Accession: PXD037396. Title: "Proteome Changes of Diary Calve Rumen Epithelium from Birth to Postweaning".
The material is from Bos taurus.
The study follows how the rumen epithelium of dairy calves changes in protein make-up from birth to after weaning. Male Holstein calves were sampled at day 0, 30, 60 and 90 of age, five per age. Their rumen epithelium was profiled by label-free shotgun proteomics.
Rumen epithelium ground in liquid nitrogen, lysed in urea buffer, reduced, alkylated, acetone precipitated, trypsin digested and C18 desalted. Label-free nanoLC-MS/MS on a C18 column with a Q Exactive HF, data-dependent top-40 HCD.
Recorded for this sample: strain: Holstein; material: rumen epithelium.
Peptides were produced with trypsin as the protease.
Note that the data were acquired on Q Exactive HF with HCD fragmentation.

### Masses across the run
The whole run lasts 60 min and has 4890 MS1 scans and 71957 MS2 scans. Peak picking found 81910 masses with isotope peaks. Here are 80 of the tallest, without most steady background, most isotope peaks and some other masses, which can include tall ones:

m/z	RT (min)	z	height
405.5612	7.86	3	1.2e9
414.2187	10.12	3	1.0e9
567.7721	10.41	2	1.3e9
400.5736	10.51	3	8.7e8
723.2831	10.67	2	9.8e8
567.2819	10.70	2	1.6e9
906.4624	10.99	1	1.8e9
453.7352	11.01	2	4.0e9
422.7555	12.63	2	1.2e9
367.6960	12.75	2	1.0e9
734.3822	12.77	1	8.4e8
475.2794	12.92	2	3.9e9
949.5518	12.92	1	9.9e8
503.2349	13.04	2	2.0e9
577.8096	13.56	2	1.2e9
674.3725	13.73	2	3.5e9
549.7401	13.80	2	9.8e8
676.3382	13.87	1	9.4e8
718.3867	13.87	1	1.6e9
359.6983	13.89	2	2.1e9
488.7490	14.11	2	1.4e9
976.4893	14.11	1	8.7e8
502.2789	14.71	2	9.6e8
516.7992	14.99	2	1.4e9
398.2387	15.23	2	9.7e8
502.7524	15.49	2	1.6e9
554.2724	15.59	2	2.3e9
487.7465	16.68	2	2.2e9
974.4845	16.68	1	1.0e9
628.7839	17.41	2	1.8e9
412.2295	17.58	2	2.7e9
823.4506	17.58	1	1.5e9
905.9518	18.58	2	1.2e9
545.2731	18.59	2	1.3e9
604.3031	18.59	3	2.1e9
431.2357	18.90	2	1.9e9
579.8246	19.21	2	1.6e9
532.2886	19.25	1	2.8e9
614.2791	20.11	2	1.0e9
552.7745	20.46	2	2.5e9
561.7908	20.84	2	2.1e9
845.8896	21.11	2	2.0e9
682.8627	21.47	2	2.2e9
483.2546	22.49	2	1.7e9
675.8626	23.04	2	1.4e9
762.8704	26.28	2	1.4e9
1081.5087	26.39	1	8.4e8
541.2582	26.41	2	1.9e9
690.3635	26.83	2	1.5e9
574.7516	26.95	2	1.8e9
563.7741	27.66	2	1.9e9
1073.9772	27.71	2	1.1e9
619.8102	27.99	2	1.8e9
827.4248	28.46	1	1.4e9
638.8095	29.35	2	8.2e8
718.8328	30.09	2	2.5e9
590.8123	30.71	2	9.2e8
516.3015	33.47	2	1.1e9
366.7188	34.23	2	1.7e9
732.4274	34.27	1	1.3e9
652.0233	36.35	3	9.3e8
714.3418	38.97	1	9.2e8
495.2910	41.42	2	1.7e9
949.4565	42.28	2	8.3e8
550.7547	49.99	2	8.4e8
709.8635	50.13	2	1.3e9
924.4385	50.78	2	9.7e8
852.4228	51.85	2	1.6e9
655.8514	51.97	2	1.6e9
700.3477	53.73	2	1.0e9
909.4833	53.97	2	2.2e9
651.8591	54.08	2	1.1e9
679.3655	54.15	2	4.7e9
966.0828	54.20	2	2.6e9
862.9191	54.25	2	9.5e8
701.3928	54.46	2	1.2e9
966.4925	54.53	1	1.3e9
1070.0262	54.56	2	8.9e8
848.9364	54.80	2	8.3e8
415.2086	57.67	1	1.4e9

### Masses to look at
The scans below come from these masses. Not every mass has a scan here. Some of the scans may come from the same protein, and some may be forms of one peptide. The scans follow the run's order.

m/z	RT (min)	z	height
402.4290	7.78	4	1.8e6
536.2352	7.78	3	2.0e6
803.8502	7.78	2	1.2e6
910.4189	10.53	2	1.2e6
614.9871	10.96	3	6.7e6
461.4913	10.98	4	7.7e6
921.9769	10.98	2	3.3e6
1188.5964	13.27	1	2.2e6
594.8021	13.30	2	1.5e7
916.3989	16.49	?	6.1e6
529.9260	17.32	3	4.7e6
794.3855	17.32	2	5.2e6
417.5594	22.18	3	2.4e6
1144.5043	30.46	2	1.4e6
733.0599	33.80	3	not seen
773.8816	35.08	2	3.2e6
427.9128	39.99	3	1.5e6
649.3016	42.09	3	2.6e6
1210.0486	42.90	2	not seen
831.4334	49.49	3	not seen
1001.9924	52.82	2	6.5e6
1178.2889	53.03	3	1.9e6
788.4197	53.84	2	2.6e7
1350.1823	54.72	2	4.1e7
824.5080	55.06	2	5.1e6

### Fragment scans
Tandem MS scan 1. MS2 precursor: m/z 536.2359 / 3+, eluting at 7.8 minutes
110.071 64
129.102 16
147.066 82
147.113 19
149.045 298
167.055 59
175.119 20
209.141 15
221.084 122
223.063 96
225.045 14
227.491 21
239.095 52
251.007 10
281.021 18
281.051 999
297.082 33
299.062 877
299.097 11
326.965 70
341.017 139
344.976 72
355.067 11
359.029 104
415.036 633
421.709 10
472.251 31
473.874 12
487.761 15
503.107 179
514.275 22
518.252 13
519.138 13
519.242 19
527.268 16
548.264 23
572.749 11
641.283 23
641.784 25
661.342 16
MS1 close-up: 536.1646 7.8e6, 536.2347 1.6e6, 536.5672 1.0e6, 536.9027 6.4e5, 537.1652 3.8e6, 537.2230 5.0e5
Ranking:
- STHHGC[Carbamidomethyl]EHIC[Carbamidomethyl]VNR (probable)
Interpreted peaks: 110.071 = immonium H, 175.119 = y1, 548.264 = y4, 572.749 = y9++, 641.283 = y10++, 641.784 = y10++ 13C, 661.342 = y5

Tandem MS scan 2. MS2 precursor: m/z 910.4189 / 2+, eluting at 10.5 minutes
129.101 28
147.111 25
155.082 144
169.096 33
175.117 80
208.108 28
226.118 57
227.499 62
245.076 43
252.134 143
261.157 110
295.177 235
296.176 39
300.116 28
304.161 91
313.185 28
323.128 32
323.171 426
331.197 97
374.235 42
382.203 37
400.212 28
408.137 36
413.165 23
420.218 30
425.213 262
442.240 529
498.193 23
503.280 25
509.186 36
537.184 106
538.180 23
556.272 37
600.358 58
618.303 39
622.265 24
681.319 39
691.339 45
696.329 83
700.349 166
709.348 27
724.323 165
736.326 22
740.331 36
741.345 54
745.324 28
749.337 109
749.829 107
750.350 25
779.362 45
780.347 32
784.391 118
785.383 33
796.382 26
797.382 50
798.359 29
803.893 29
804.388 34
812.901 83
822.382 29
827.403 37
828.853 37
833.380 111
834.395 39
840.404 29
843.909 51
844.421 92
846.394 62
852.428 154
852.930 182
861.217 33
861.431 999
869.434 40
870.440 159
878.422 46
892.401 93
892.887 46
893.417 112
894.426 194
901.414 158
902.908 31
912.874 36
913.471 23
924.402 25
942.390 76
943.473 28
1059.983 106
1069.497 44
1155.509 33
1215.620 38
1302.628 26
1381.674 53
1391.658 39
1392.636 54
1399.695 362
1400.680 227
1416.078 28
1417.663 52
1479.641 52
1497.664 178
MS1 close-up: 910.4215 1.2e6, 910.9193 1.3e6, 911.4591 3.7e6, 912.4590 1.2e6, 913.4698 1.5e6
Ranking:
- PGPAPSGTNVGSSGRS[Phospho]PSK (probable)
Interpreted peaks: 129.101 = y1-H2O, 147.111 = y1, 155.082 = b2, 169.096 = int. PA, 226.118 = int. GPA, 252.134 = b3, 295.177 = a4, 313.185 = y3-H2O, 323.171 = b4, 331.197 = y3, 400.212 = y4-H3PO4, 420.218 = b5, 498.193 = y4, 556.272 = int. PSGTNV, 696.329 = b16-H3PO4++, 700.349 = y15-H3PO4++, 736.326 = b16-H2O++, 740.331 = y15-H2O++, 745.324 = b16++, 749.337 = y15++, 779.362 = b9, 780.347 = y7-H2O, 784.391 = y17-H3PO4++, 798.359 = y7, 812.901 = y18-H3PO4++, 828.853 = b18-NH3++, 833.380 = y17++, 844.421 = y9-H3PO4, 861.431 = parent-H3PO4++, 878.422 = b10, 901.414 = parent-H2O++, 924.402 = y9-H2O, 942.390 = y9, 1155.509 = y11, 1215.620 = y13-H3PO4, 1302.628 = y14-H3PO4, 1391.658 = b16-H3PO4, 1399.695 = y15-H3PO4, 1479.641 = y15-H2O, 1497.664 = y15

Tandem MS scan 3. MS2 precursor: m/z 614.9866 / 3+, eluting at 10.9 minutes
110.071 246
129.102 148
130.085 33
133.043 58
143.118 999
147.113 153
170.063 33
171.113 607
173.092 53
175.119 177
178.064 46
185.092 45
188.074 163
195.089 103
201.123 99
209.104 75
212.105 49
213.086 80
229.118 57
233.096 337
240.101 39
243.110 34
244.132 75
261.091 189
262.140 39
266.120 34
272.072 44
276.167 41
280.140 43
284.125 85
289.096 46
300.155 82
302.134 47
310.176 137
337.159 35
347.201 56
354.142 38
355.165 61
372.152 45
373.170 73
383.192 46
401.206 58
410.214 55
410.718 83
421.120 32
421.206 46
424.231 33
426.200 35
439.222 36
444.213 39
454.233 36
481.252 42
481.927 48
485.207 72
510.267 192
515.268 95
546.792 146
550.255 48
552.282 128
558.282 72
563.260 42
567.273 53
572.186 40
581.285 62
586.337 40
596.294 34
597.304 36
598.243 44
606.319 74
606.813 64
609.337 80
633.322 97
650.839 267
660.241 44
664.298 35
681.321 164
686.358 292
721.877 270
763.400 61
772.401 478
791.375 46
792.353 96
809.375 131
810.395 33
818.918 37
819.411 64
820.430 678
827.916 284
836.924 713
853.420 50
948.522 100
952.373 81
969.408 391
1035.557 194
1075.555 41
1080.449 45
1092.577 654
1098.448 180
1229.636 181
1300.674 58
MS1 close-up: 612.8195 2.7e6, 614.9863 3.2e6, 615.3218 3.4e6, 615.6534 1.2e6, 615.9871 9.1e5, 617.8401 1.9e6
Ranking:
- AVETAAAHGSKPNVYATR (secure)
Interpreted peaks: 110.071 = immonium H, 143.118 = a2, 171.113 = b2, 173.092 = int. TA, 175.119 = y1, 195.089 = int. HG, 201.123 = int. VE-CO, 209.104 = int. AH, 229.118 = int. VE, 276.167 = y2, 280.140 = int. AAH, 284.125 = int. ETA-H2O, 300.155 = b3, 302.134 = int. ETA, 337.159 = int. AAHG, 347.201 = y3, 373.170 = int. ETAA, 383.192 = b4-H2O, 401.206 = b4, 410.214 = int. HGSK, 410.718 = y7++, 454.233 = b5-H2O, 510.267 = y4, 515.268 = y15+++, 546.792 = y10++, 552.282 = b12-NH3++, 558.282 = y16+++, 606.319 = y11-H2O++, 606.813 = y11-NH3++, 609.337 = y5, 650.839 = y12++, 686.358 = y13++, 721.877 = y14++, 763.400 = y15-H2O++, 772.401 = y15++, 820.430 = y7, 827.916 = y16-H2O++, 836.924 = y16++, 948.522 = y8, 1035.557 = y9, 1075.555 = y10-NH3, 1092.577 = y10, 1229.636 = y11, 1300.674 = y12

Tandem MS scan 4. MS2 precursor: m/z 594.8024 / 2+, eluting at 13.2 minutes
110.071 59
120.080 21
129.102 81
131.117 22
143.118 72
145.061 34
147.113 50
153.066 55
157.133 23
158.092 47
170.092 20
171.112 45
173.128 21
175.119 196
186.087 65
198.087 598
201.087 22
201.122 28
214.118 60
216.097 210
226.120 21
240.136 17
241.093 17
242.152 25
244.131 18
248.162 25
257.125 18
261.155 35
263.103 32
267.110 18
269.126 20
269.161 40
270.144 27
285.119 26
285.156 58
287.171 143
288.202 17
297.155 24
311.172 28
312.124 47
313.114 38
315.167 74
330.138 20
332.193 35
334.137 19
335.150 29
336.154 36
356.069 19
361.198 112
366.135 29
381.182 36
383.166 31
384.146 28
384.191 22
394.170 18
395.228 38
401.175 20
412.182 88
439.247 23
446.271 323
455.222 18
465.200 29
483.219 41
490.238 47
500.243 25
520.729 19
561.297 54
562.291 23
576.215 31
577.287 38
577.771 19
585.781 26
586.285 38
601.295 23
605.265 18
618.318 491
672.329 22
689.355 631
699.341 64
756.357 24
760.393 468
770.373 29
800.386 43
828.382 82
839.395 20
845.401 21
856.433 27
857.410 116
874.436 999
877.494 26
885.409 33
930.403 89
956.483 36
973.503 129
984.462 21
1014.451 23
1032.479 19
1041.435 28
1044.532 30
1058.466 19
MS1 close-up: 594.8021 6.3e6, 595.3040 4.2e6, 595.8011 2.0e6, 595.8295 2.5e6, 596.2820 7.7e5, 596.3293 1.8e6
Ranking:
- GSAVNAAGDGTIR (secure)
Interpreted peaks: 143.118 = int. AV-CO, 145.061 = b2, 158.092 = y1-NH3, 171.112 = int. AV, 175.119 = y1, 186.087 = int. NA, 198.087 = b3-H2O, 214.118 = int. VN, 216.097 = b3, 257.125 = int. NAA, 285.156 = int. AVN, 287.171 = a4, 288.202 = y2, 297.155 = b4-H2O, 315.167 = b4, 412.182 = b5-NH3, 446.271 = y4, 483.219 = b6-NH3, 500.243 = b6, 561.297 = y5, 586.285 = parent-NH3++, 601.295 = y6-NH3, 618.318 = y6, 672.329 = y7-NH3, 689.355 = y7, 760.393 = y8, 856.433 = y9-H2O, 857.410 = y9-NH3, 874.436 = y9, 956.483 = y10-NH3, 973.503 = y10, 1044.532 = y11

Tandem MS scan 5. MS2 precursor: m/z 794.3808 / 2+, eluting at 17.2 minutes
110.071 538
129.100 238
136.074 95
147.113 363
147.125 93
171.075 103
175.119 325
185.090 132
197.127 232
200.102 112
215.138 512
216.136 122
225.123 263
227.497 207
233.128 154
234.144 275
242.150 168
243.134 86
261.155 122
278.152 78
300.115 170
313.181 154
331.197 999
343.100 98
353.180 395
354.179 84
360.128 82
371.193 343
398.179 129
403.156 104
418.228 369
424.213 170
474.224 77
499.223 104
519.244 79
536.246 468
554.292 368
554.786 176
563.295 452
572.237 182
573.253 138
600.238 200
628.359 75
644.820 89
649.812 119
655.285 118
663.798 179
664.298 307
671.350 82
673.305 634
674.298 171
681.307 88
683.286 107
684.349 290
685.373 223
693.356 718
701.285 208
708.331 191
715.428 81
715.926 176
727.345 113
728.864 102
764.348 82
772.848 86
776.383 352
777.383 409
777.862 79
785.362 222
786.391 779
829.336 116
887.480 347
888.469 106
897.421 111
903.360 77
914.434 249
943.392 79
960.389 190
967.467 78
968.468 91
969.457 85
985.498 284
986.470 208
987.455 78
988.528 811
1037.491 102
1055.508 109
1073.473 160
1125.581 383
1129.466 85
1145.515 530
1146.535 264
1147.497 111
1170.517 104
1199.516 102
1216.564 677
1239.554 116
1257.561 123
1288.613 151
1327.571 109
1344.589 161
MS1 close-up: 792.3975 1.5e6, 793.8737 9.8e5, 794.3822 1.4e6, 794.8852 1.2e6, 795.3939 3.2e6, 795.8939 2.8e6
Ranking:
- SDPYHTTTGPLSPSK (secure)
Interpreted peaks: 110.071 = immonium H, 129.100 = y1-H2O, 136.074 = immonium Y, 147.113 = y1, 216.136 = y2-H2O, 234.144 = y2, 300.115 = b3, 313.181 = y3-H2O, 331.197 = y3, 398.179 = int. PYH, 418.228 = y4, 499.223 = int. PYHT, 554.292 = y11-H2O++, 554.786 = y11-NH3++, 563.295 = y11++, 600.238 = b5, 628.359 = y6, 644.820 = y12++, 683.286 = b6-H2O, 684.349 = y13-H2O++, 685.373 = y7, 693.356 = y13++, 701.285 = b6, 785.362 = parent-H2O++, 887.480 = y9, 960.389 = b9, 988.528 = y10, 1125.581 = y11, 1170.517 = b11, 1239.554 = b12-H2O, 1257.561 = b12
Likely co-fragmented peptide: ELQAC[Carbamidomethyl]AQLHGNSMK, charge 2, m/z 793.87; its peaks: 243.134 = b2, 278.152 = y2, 371.193 = b3, 536.246 = y5, 673.305 = y6, 786.391 = y7, 914.434 = b8, 1145.515 = y10

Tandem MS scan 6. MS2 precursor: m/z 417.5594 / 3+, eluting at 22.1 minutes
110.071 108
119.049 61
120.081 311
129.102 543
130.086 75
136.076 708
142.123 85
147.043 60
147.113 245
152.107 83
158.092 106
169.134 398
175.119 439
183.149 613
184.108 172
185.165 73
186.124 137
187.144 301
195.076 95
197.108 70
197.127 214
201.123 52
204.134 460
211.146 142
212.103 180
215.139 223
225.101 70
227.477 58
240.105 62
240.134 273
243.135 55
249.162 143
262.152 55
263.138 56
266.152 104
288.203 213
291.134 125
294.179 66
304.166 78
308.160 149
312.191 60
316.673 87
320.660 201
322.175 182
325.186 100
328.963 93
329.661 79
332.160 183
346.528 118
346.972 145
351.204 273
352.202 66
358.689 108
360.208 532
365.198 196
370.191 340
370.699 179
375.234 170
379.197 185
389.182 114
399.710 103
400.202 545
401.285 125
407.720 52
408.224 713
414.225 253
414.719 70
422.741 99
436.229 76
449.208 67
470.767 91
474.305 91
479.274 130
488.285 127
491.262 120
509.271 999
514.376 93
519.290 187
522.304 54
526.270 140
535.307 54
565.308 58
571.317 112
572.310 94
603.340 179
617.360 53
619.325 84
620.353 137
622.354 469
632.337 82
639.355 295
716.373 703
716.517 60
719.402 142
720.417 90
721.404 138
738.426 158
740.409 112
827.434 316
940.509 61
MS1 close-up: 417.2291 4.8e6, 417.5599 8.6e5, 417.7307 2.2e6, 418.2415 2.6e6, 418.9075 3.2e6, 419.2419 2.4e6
Ranking: none found
A peptide near this m/z would explain some peaks: LTPLSHEVISR, charge 3, m/z 417.91; its peaks: 175.119 = y1, 215.139 = b2, 262.152 = y2, 312.191 = b3, 375.234 = y3, 474.305 = y4, 740.409 = y6, 827.434 = y7

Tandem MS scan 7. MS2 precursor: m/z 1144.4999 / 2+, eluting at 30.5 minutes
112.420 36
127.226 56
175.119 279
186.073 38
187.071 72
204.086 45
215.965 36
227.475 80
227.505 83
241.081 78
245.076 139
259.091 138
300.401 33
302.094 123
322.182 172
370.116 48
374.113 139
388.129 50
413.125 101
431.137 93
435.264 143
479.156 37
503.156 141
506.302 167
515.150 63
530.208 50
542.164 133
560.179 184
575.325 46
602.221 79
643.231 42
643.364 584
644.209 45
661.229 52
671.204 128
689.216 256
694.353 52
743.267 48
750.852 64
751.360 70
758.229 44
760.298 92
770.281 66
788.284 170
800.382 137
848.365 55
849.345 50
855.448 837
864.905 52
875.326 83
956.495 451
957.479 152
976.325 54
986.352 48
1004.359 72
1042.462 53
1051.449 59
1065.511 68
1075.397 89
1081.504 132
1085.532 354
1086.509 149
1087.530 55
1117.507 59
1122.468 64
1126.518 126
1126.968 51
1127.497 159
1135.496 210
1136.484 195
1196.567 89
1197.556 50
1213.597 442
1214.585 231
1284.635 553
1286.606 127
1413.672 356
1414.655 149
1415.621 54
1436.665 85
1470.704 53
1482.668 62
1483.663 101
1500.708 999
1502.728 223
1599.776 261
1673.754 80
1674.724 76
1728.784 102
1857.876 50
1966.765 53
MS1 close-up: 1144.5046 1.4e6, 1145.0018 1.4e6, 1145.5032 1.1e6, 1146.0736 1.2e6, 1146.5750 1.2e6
Ranking:
- GEDEEEVSEAQETPDHAIFR (secure)
Interpreted peaks: 175.119 = y1, 187.071 = b2, 241.081 = int. EE-H2O, 245.076 = int. ED, 259.091 = int. EE, 302.094 = b3, 322.182 = y2, 413.125 = b4-H2O, 431.137 = b4, 435.264 = y3, 503.156 = int. EDEE, 506.302 = y4, 542.164 = b5-H2O, 560.179 = b5, 643.364 = y5, 661.229 = a6, 671.204 = b6-H2O, 689.216 = b6, 750.852 = y13++, 751.360 = y13++ 13C, 760.298 = a7, 770.281 = b7-H2O, 788.284 = b7, 800.382 = y14++, 855.448 = y7, 864.905 = y15++, 875.326 = b8, 956.495 = y8, 986.352 = b9-H2O, 1004.359 = b9, 1042.462 = y18-H2O++, 1051.449 = y18++, 1075.397 = b10, 1085.532 = y9, 1135.496 = parent-H2O++, 1196.567 = y10-NH3, 1213.597 = y10, 1284.635 = y11, 1413.672 = y12, 1482.668 = y13-H2O, 1483.663 = y13-NH3, 1500.708 = y13, 1599.776 = y14, 1728.784 = y15, 1857.876 = y16, 1966.765 = b18

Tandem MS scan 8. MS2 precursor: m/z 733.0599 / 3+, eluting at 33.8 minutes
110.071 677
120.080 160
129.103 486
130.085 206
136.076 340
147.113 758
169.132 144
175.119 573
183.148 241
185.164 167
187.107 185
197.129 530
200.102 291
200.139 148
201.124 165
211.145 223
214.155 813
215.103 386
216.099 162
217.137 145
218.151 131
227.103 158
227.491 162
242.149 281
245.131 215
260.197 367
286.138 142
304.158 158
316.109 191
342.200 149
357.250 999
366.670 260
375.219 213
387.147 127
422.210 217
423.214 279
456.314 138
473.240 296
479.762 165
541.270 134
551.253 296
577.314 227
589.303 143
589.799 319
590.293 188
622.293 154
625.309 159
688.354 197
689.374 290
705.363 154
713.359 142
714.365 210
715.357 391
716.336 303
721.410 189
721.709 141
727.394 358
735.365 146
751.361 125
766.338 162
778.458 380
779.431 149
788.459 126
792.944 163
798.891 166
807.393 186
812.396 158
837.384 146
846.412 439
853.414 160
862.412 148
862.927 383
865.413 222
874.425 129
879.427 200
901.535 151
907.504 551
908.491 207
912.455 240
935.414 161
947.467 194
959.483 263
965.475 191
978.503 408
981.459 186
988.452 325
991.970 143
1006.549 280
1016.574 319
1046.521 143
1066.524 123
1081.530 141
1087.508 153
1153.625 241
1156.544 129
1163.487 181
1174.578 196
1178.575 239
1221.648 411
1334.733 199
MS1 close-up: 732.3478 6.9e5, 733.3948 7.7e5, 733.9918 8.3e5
Ranking:
- QINQEHLISQVEGHQVPLK (secure)
Interpreted peaks: 110.071 = immonium H, 129.103 = y1-H2O, 130.085 = y1-NH3, 147.113 = y1, 214.155 = a2, 242.149 = b2, 260.197 = y2, 286.138 = int. VEG, 357.250 = y3, 366.670 = b6-H2O++, 422.210 = int. GHQV, 423.214 = b7-H2O++, 456.314 = y4, 479.762 = b8-H2O++, 727.394 = parent-NH3+++, 778.458 = y7, 792.944 = y14++, 798.891 = b14-NH3++, 807.393 = b14++, 846.412 = b7-NH3, 862.412 = b15-H2O++, 862.927 = b15-NH3++, 907.504 = y8, 912.455 = b16-NH3++, 959.483 = b8-NH3, 978.503 = y17++, 1006.549 = y9, 1046.521 = b9-NH3, 1174.578 = b10-NH3, 1221.648 = y11, 1334.733 = y12

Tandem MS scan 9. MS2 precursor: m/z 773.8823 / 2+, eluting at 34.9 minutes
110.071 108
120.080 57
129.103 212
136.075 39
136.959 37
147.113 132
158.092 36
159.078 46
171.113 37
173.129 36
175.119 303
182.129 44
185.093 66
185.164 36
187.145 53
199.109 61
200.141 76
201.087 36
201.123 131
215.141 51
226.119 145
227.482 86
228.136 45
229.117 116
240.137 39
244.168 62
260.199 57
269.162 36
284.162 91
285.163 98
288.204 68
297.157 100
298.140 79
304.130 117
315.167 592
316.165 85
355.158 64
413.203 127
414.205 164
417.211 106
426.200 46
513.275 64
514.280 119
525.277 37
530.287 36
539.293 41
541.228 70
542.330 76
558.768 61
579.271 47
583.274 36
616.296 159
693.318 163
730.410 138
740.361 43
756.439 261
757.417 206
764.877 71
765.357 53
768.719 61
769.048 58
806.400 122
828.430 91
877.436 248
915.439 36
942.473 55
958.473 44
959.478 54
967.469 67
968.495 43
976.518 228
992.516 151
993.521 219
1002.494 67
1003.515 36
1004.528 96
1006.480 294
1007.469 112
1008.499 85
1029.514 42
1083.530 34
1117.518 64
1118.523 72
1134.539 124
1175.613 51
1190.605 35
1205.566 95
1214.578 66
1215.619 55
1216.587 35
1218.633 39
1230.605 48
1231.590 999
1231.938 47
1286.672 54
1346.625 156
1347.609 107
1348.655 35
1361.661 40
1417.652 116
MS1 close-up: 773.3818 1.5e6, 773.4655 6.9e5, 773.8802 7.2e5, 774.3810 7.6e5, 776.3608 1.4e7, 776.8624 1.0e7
Ranking:
- KADPQEAINC[Carbamidomethyl]LMR as its M+1 isotope (probable)
Interpreted peaks: 158.092 = y1-NH3, 175.119 = y1, 182.129 = b2-H2O, 200.141 = b2, 297.157 = b3-H2O, 298.140 = b3-NH3, 315.167 = b3, 355.158 = int. PQE, 426.200 = int. PQEA, 558.768 = y9-H2O++, 579.271 = y4, 616.296 = y10++, 693.318 = y5, 740.361 = b7, 764.877 = parent-NH3++, 806.400 = y6, 877.436 = y7, 967.469 = b9, 1006.480 = y8, 1117.518 = y9-NH3, 1118.523 = y9-NH3 13C, 1134.539 = y9, 1214.578 = y10-NH3, 1231.590 = y10, 1346.625 = y11, 1417.652 = y12

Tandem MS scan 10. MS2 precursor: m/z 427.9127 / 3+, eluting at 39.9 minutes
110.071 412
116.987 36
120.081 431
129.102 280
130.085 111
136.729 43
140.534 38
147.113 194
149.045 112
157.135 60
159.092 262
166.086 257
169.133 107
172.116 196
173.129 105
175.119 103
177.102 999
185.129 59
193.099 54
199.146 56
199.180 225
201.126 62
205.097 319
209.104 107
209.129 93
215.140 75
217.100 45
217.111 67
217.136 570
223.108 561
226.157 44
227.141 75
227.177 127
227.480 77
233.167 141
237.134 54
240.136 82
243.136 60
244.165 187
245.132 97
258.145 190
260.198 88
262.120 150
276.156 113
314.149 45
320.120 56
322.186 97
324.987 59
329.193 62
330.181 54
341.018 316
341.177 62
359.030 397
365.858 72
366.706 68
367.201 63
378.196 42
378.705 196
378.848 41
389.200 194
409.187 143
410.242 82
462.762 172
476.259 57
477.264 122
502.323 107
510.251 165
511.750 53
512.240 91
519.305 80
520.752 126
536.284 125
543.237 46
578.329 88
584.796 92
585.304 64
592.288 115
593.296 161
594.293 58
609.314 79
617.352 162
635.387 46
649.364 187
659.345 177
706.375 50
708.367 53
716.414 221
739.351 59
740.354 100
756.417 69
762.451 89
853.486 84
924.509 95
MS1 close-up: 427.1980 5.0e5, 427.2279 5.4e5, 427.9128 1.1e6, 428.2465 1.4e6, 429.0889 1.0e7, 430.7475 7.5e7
Ranking:
- MLLAHVDLIEK (secure)
Interpreted peaks: 110.071 = immonium H, 129.102 = y1-H2O, 130.085 = y1-NH3, 147.113 = y1, 217.136 = a2, 245.132 = b2, 258.145 = y2-H2O, 276.156 = y2, 322.186 = int. LAH, 462.762 = y8++, 502.323 = y4, 519.305 = y9++, 617.352 = y5, 716.414 = y6, 853.486 = y7, 924.509 = y8

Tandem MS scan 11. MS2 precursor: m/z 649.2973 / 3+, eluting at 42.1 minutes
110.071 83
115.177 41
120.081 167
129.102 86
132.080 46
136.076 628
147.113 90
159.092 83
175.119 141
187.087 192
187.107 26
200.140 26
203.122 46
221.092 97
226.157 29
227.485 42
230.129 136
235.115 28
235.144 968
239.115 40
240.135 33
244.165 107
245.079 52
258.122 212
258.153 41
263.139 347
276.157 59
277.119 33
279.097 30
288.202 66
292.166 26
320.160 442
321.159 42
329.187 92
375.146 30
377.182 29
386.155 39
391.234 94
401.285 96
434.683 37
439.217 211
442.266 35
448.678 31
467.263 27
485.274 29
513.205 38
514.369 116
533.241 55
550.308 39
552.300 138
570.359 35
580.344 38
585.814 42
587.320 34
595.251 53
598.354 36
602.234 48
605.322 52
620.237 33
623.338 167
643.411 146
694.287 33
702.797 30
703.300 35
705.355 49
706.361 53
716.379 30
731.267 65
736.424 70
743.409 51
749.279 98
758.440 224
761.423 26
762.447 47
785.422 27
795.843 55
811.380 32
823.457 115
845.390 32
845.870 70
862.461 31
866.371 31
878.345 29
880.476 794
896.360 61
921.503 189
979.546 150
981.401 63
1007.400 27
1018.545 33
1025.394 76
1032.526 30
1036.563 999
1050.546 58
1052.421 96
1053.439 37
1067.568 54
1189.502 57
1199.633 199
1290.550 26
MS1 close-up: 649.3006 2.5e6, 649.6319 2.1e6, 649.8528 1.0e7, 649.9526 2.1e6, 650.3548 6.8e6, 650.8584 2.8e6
Ranking:
- EHHTDEFEYDELILR (probable)
Interpreted peaks: 110.071 = immonium H, 120.081 = immonium F, 136.076 = immonium Y, 175.119 = y1, 239.115 = a2, 288.202 = y2, 375.146 = b6++, 386.155 = b3-H2O, 401.285 = y3, 448.678 = b7++, 513.205 = b8++, 514.369 = y4, 602.234 = b5-H2O, 620.237 = b5, 643.411 = y5, 731.267 = b6-H2O, 749.279 = b6, 758.440 = y6, 878.345 = b7-H2O, 896.360 = b7, 921.503 = y7, 1025.394 = b8, 1032.526 = y8-H2O, 1050.546 = y8

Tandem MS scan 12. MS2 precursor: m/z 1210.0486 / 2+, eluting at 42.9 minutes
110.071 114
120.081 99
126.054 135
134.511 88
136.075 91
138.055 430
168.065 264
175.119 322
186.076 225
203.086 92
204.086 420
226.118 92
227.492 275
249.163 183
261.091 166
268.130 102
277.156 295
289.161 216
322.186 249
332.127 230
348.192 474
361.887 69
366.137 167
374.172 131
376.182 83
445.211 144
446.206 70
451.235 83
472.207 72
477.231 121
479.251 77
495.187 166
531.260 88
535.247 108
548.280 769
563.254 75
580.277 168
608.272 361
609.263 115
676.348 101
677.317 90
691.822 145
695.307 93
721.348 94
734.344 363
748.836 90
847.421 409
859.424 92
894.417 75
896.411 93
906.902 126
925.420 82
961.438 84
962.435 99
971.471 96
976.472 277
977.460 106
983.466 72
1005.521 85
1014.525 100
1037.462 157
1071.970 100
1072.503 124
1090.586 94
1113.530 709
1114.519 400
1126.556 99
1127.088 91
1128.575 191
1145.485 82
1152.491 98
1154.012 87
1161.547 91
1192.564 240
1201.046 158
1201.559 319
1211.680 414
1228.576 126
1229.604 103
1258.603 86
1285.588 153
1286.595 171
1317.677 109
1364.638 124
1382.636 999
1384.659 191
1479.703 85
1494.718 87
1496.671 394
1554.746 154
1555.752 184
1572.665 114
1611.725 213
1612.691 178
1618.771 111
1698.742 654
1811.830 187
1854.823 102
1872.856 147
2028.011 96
Ranking:
- IYAMEISDNPGDHELGEPEFR (secure)
Interpreted peaks: 110.071 = immonium H, 120.081 = immonium F, 136.075 = immonium Y, 175.119 = y1, 203.086 = int. AM, 249.163 = a2, 261.091 = int. ME, 277.156 = b2, 322.186 = y2, 332.127 = int. AME, 348.192 = b3, 374.172 = int. MEI, 445.211 = int. AMEI, 451.235 = y3, 495.187 = int. YAME, 531.260 = y4-NH3, 548.280 = y4, 580.277 = a5, 608.272 = b5, 677.317 = y5, 691.822 = y12++, 721.348 = b6, 734.344 = y6, 748.836 = y13++, 847.421 = y7, 962.435 = y17-NH3++, 976.472 = y8, 1037.462 = b9, 1071.970 = y19++, 1113.530 = y9, 1201.046 = parent-H2O++, 1228.576 = y10, 1285.588 = y11, 1286.595 = y11 13C, 1364.638 = y12-H2O, 1382.636 = y12, 1496.671 = y13, 1572.665 = b14, 1611.725 = y14, 1698.742 = y15, 1811.830 = y16

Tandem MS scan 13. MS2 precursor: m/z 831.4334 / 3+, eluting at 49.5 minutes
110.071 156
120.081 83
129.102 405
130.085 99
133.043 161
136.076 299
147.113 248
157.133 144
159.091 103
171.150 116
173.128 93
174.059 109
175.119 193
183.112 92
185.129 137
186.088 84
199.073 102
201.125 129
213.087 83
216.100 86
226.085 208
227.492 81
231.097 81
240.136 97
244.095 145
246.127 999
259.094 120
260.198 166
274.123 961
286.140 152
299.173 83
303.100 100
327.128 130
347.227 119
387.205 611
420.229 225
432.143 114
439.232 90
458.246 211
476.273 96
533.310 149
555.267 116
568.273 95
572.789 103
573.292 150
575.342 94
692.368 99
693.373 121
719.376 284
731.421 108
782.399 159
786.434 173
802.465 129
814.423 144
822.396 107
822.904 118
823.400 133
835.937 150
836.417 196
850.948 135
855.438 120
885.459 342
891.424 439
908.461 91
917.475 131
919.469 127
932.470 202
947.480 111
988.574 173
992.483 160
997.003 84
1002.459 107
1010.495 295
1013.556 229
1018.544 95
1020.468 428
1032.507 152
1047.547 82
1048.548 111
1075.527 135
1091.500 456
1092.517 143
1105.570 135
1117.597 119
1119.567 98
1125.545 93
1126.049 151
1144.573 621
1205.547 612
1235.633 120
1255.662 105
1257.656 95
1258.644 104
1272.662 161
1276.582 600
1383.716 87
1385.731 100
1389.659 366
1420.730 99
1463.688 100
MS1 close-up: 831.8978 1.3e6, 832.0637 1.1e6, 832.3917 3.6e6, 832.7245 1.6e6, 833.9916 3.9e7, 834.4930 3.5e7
Ranking:
- IKESLELMQYLPQHTIETYR (probable)
Interpreted peaks: 110.071 = immonium H, 136.076 = immonium Y, 175.119 = y1, 439.232 = y3, 568.273 = y4, 572.789 = y9++, 782.399 = y6, 919.469 = y7, 1018.544 = b17-H2O++, 1126.049 = y18++, 1144.573 = y9, 1235.633 = b10, 1257.656 = y10, 1420.730 = y11
Likely co-fragmented peptide: C[Carbamidomethyl]LLANAEGDGELC[Carbamidomethyl]IK, charge 2, m/z 831.89; its peaks: 147.113 = y1, 260.198 = y2, 274.123 = b2, 387.205 = b3, 420.229 = y3, 458.246 = b4, 533.310 = y4, 719.376 = y6, 891.424 = y8, 1020.468 = y9, 1091.500 = y10, 1205.547 = y11, 1276.582 = y12, 1389.659 = y13

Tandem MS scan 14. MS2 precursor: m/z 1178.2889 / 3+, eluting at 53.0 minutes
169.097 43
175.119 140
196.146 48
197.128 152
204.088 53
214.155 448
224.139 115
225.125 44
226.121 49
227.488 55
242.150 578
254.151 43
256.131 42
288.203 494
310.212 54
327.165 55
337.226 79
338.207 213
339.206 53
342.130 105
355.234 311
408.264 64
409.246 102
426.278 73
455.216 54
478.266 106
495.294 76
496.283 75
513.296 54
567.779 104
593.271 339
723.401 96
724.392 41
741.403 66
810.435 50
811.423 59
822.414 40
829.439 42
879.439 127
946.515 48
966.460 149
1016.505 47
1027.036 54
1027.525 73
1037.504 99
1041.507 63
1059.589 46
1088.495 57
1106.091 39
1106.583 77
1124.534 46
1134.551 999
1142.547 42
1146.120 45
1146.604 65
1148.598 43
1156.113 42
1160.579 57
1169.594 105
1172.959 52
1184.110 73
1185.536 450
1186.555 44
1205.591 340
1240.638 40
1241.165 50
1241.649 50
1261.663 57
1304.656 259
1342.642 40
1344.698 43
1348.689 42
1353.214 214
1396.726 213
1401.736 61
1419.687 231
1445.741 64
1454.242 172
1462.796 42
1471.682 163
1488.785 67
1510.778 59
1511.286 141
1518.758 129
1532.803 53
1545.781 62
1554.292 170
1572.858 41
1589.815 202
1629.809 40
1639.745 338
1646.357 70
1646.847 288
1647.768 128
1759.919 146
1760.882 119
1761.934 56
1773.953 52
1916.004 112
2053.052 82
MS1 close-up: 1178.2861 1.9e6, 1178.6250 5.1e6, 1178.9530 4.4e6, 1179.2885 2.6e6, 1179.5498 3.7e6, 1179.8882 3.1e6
Ranking:
- QLIASLDSPQLSQVHGVIQVDVAPASGGGAFSDIR (secure)
Interpreted peaks: 169.097 = int. AP, 175.119 = y1, 214.155 = a2, 224.139 = b2-H2O, 225.125 = b2-NH3, 226.121 = int. PQ, 242.150 = b2, 256.131 = int. PAS, 288.203 = y2, 327.165 = int. APAS, 337.226 = b3-H2O, 338.207 = b3-NH3, 339.206 = int. PQL, 355.234 = b3, 408.264 = b4-H2O, 409.246 = b4-NH3, 426.278 = b4, 495.294 = b5-H2O, 496.283 = b5-NH3, 513.296 = b5, 567.779 = y12++, 723.401 = b7-H2O, 724.392 = b7-NH3, 741.403 = b7, 810.435 = b8-H2O, 811.423 = b8-NH3, 822.414 = y8, 829.439 = b16-NH3++, 879.439 = y9, 966.460 = y10, 1027.036 = y21++, 1037.504 = y11, 1106.091 = b21-H2O++, 1106.583 = b21-NH3++, 1134.551 = y12, 1156.113 = b22-NH3++, 1184.110 = y24++, 1205.591 = y13, 1240.638 = y25++, 1304.656 = y14, 1344.698 = y27-NH3++, 1353.214 = y27++, 1396.726 = y28++, 1419.687 = y15, 1445.741 = y29-NH3++, 1454.242 = y29++, 1462.796 = b14-H2O, 1510.778 = y30++, 1511.286 = y30++ 13C, 1518.758 = y16, 1545.781 = y31-NH3++, 1554.292 = y31++, 1589.815 = y32++, 1629.809 = y17-NH3, 1646.357 = y33++, 1759.919 = y18, 1773.953 = b17, 1916.004 = y20, 2053.052 = y21
Likely co-fragmented peptide: LGLGIDEDEVTAEEPSAAVPDEIPPLEGDEDASR, charge 3, m/z 1179.23; its peaks: 1041.507 = b10, 1088.495 = y10, 1185.536 = y11, 1342.642 = b13, 1471.682 = b14, 1639.745 = y15

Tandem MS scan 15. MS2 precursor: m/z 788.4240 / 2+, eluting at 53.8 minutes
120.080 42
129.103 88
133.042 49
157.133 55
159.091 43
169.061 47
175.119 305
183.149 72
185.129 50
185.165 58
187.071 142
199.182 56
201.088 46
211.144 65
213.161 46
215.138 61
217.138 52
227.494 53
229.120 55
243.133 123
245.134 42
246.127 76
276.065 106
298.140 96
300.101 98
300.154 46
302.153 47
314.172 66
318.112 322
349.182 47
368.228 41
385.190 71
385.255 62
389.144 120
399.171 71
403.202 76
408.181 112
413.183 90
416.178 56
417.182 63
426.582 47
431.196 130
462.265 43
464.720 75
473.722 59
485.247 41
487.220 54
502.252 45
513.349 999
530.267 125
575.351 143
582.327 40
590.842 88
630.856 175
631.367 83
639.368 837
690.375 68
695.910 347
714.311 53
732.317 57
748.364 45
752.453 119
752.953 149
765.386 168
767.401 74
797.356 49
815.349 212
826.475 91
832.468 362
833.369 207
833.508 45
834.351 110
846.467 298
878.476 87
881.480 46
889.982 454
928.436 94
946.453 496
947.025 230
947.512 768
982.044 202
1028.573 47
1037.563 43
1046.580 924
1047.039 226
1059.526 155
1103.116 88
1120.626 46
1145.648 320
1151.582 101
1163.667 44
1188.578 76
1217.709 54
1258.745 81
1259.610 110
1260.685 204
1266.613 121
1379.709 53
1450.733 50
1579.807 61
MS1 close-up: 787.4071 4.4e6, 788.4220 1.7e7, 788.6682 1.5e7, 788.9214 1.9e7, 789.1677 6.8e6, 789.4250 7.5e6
Ranking:
- EGMLVVTGVDLLSSR (secure)
Interpreted peaks: 169.061 = b2-H2O, 175.119 = y1, 187.071 = b2, 300.101 = b3-H2O, 302.153 = int. GML, 318.112 = b3, 349.182 = y3, 403.202 = a4, 413.183 = b4-H2O, 431.196 = b4, 462.265 = y4, 530.267 = b5, 575.351 = y5, 690.375 = y6, 846.467 = y8, 947.512 = y9, 1028.573 = y10-H2O, 1046.580 = y10, 1145.648 = y11, 1258.745 = y12

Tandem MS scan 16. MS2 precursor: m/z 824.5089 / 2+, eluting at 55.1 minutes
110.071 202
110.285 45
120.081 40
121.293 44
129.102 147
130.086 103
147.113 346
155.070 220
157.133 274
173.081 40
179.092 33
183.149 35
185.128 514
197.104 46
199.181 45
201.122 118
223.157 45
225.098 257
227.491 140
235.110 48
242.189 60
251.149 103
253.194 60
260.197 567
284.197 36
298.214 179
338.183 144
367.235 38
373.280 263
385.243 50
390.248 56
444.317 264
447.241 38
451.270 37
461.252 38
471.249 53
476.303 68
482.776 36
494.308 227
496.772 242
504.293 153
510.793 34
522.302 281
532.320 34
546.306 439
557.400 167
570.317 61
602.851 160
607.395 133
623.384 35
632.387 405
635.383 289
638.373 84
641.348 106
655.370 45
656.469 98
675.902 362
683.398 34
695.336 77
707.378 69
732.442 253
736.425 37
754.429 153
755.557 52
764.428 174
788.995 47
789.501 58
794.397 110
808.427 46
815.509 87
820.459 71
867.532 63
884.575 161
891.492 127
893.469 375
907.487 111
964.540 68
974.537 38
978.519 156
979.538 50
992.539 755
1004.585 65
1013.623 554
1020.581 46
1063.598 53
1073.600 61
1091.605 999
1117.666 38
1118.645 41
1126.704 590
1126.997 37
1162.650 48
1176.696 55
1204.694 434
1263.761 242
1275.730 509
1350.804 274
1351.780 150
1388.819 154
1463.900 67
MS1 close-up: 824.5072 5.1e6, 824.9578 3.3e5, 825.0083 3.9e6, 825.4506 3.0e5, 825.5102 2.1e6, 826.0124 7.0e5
Ranking:
- ALLSHLEEVVLALLK (favoured)
Interpreted peaks: 110.071 = immonium H, 129.102 = y1-H2O, 130.086 = y1-NH3, 147.113 = y1, 157.133 = a2, 185.128 = b2, 197.104 = int. SH-CO, 201.122 = int. LS, 223.157 = int. HL-CO, 225.098 = int. SH, 251.149 = int. HL, 260.197 = y2, 284.197 = int. VLA, 298.214 = b3, 338.183 = int. LSH, 367.235 = b4-H2O, 373.280 = y3, 385.243 = b4, 444.317 = y4, 447.241 = b8++, 494.308 = a5, 496.772 = b9++, 504.293 = b5-H2O, 522.302 = b5, 546.306 = b10++, 557.400 = y5, 602.851 = b11++, 607.395 = a6, 623.384 = y11-H2O++, 632.387 = y11++, 635.383 = b6, 638.373 = b12++, 656.469 = y6, 675.902 = y12++, 732.442 = y13++, 764.428 = b7, 788.995 = y14++, 789.501 = y14++ 13C, 815.509 = parent-H2O++, 884.575 = y8, 893.469 = b8, 964.540 = a9, 974.537 = b9-H2O, 992.539 = b9, 1013.623 = y9, 1073.600 = b10-H2O, 1091.605 = b10, 1126.704 = y10, 1176.696 = a11, 1204.694 = b11, 1263.761 = y11, 1275.730 = b12, 1350.804 = y12, 1388.819 = b13

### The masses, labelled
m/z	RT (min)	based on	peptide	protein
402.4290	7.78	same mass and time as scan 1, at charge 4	STHHGC[Carbamidomethyl]EHIC[Carbamidomethyl]VNR	MATN2
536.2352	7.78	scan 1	STHHGC[Carbamidomethyl]EHIC[Carbamidomethyl]VNR	MATN2
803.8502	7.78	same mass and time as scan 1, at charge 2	STHHGC[Carbamidomethyl]EHIC[Carbamidomethyl]VNR	MATN2
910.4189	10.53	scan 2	PGPAPSGTNVGSSGRS[Phospho]PSK	SEC61B
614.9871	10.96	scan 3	AVETAAAHGSKPNVYATR	TGM1
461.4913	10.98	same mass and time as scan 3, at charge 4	AVETAAAHGSKPNVYATR	TGM1
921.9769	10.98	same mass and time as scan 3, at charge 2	AVETAAAHGSKPNVYATR	TGM1
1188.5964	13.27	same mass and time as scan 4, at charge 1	GSAVNAAGDGTIR	TGM1
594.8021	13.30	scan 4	GSAVNAAGDGTIR	TGM1
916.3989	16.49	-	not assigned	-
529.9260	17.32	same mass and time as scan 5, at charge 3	SDPYHTTTGPLSPSK	GJA1
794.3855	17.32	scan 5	SDPYHTTTGPLSPSK	GJA1
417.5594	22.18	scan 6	not assigned	-
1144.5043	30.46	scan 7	GEDEEEVSEAQETPDHAIFR	AEBP1
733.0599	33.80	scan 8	QINQEHLISQVEGHQVPLK	TPRKB
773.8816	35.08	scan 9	KADPQEAINC[Carbamidomethyl]LMR as its M+1 isotope	NAPA
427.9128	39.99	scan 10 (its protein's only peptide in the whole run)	MLLAHVDLIEK	POLR2L (rests on one peptide)
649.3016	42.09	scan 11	EHHTDEFEYDELILR	TGM1
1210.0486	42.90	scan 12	IYAMEISDNPGDHELGEPEFR	AEBP1
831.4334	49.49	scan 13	IKESLELMQYLPQHTIETYR	TP63
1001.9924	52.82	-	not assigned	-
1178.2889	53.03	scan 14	QLIASLDSPQLSQVHGVIQVDVAPASGGGAFSDIR	TGM1
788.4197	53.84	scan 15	EGMLVVTGVDLLSSR	TGM1
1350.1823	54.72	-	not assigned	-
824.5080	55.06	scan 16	ALLSHLEEVVLALLK (uncertain)	-

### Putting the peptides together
- Scans 3, 4, 11, 14 and 15: 5 peptides of Protein-glutamine gamma-glutamyltransferase K (TGM1, F1MBB7). These scans cover residues 125-152, 159-173, 587-604 and 796-830 of its 847 residues.
- Scans 7 and 12: 2 peptides of Adipocyte enhancer-binding protein 1 (AEBP1, F1N1C7). These scans cover residues 623-643 and 818-837 of its 1170 residues.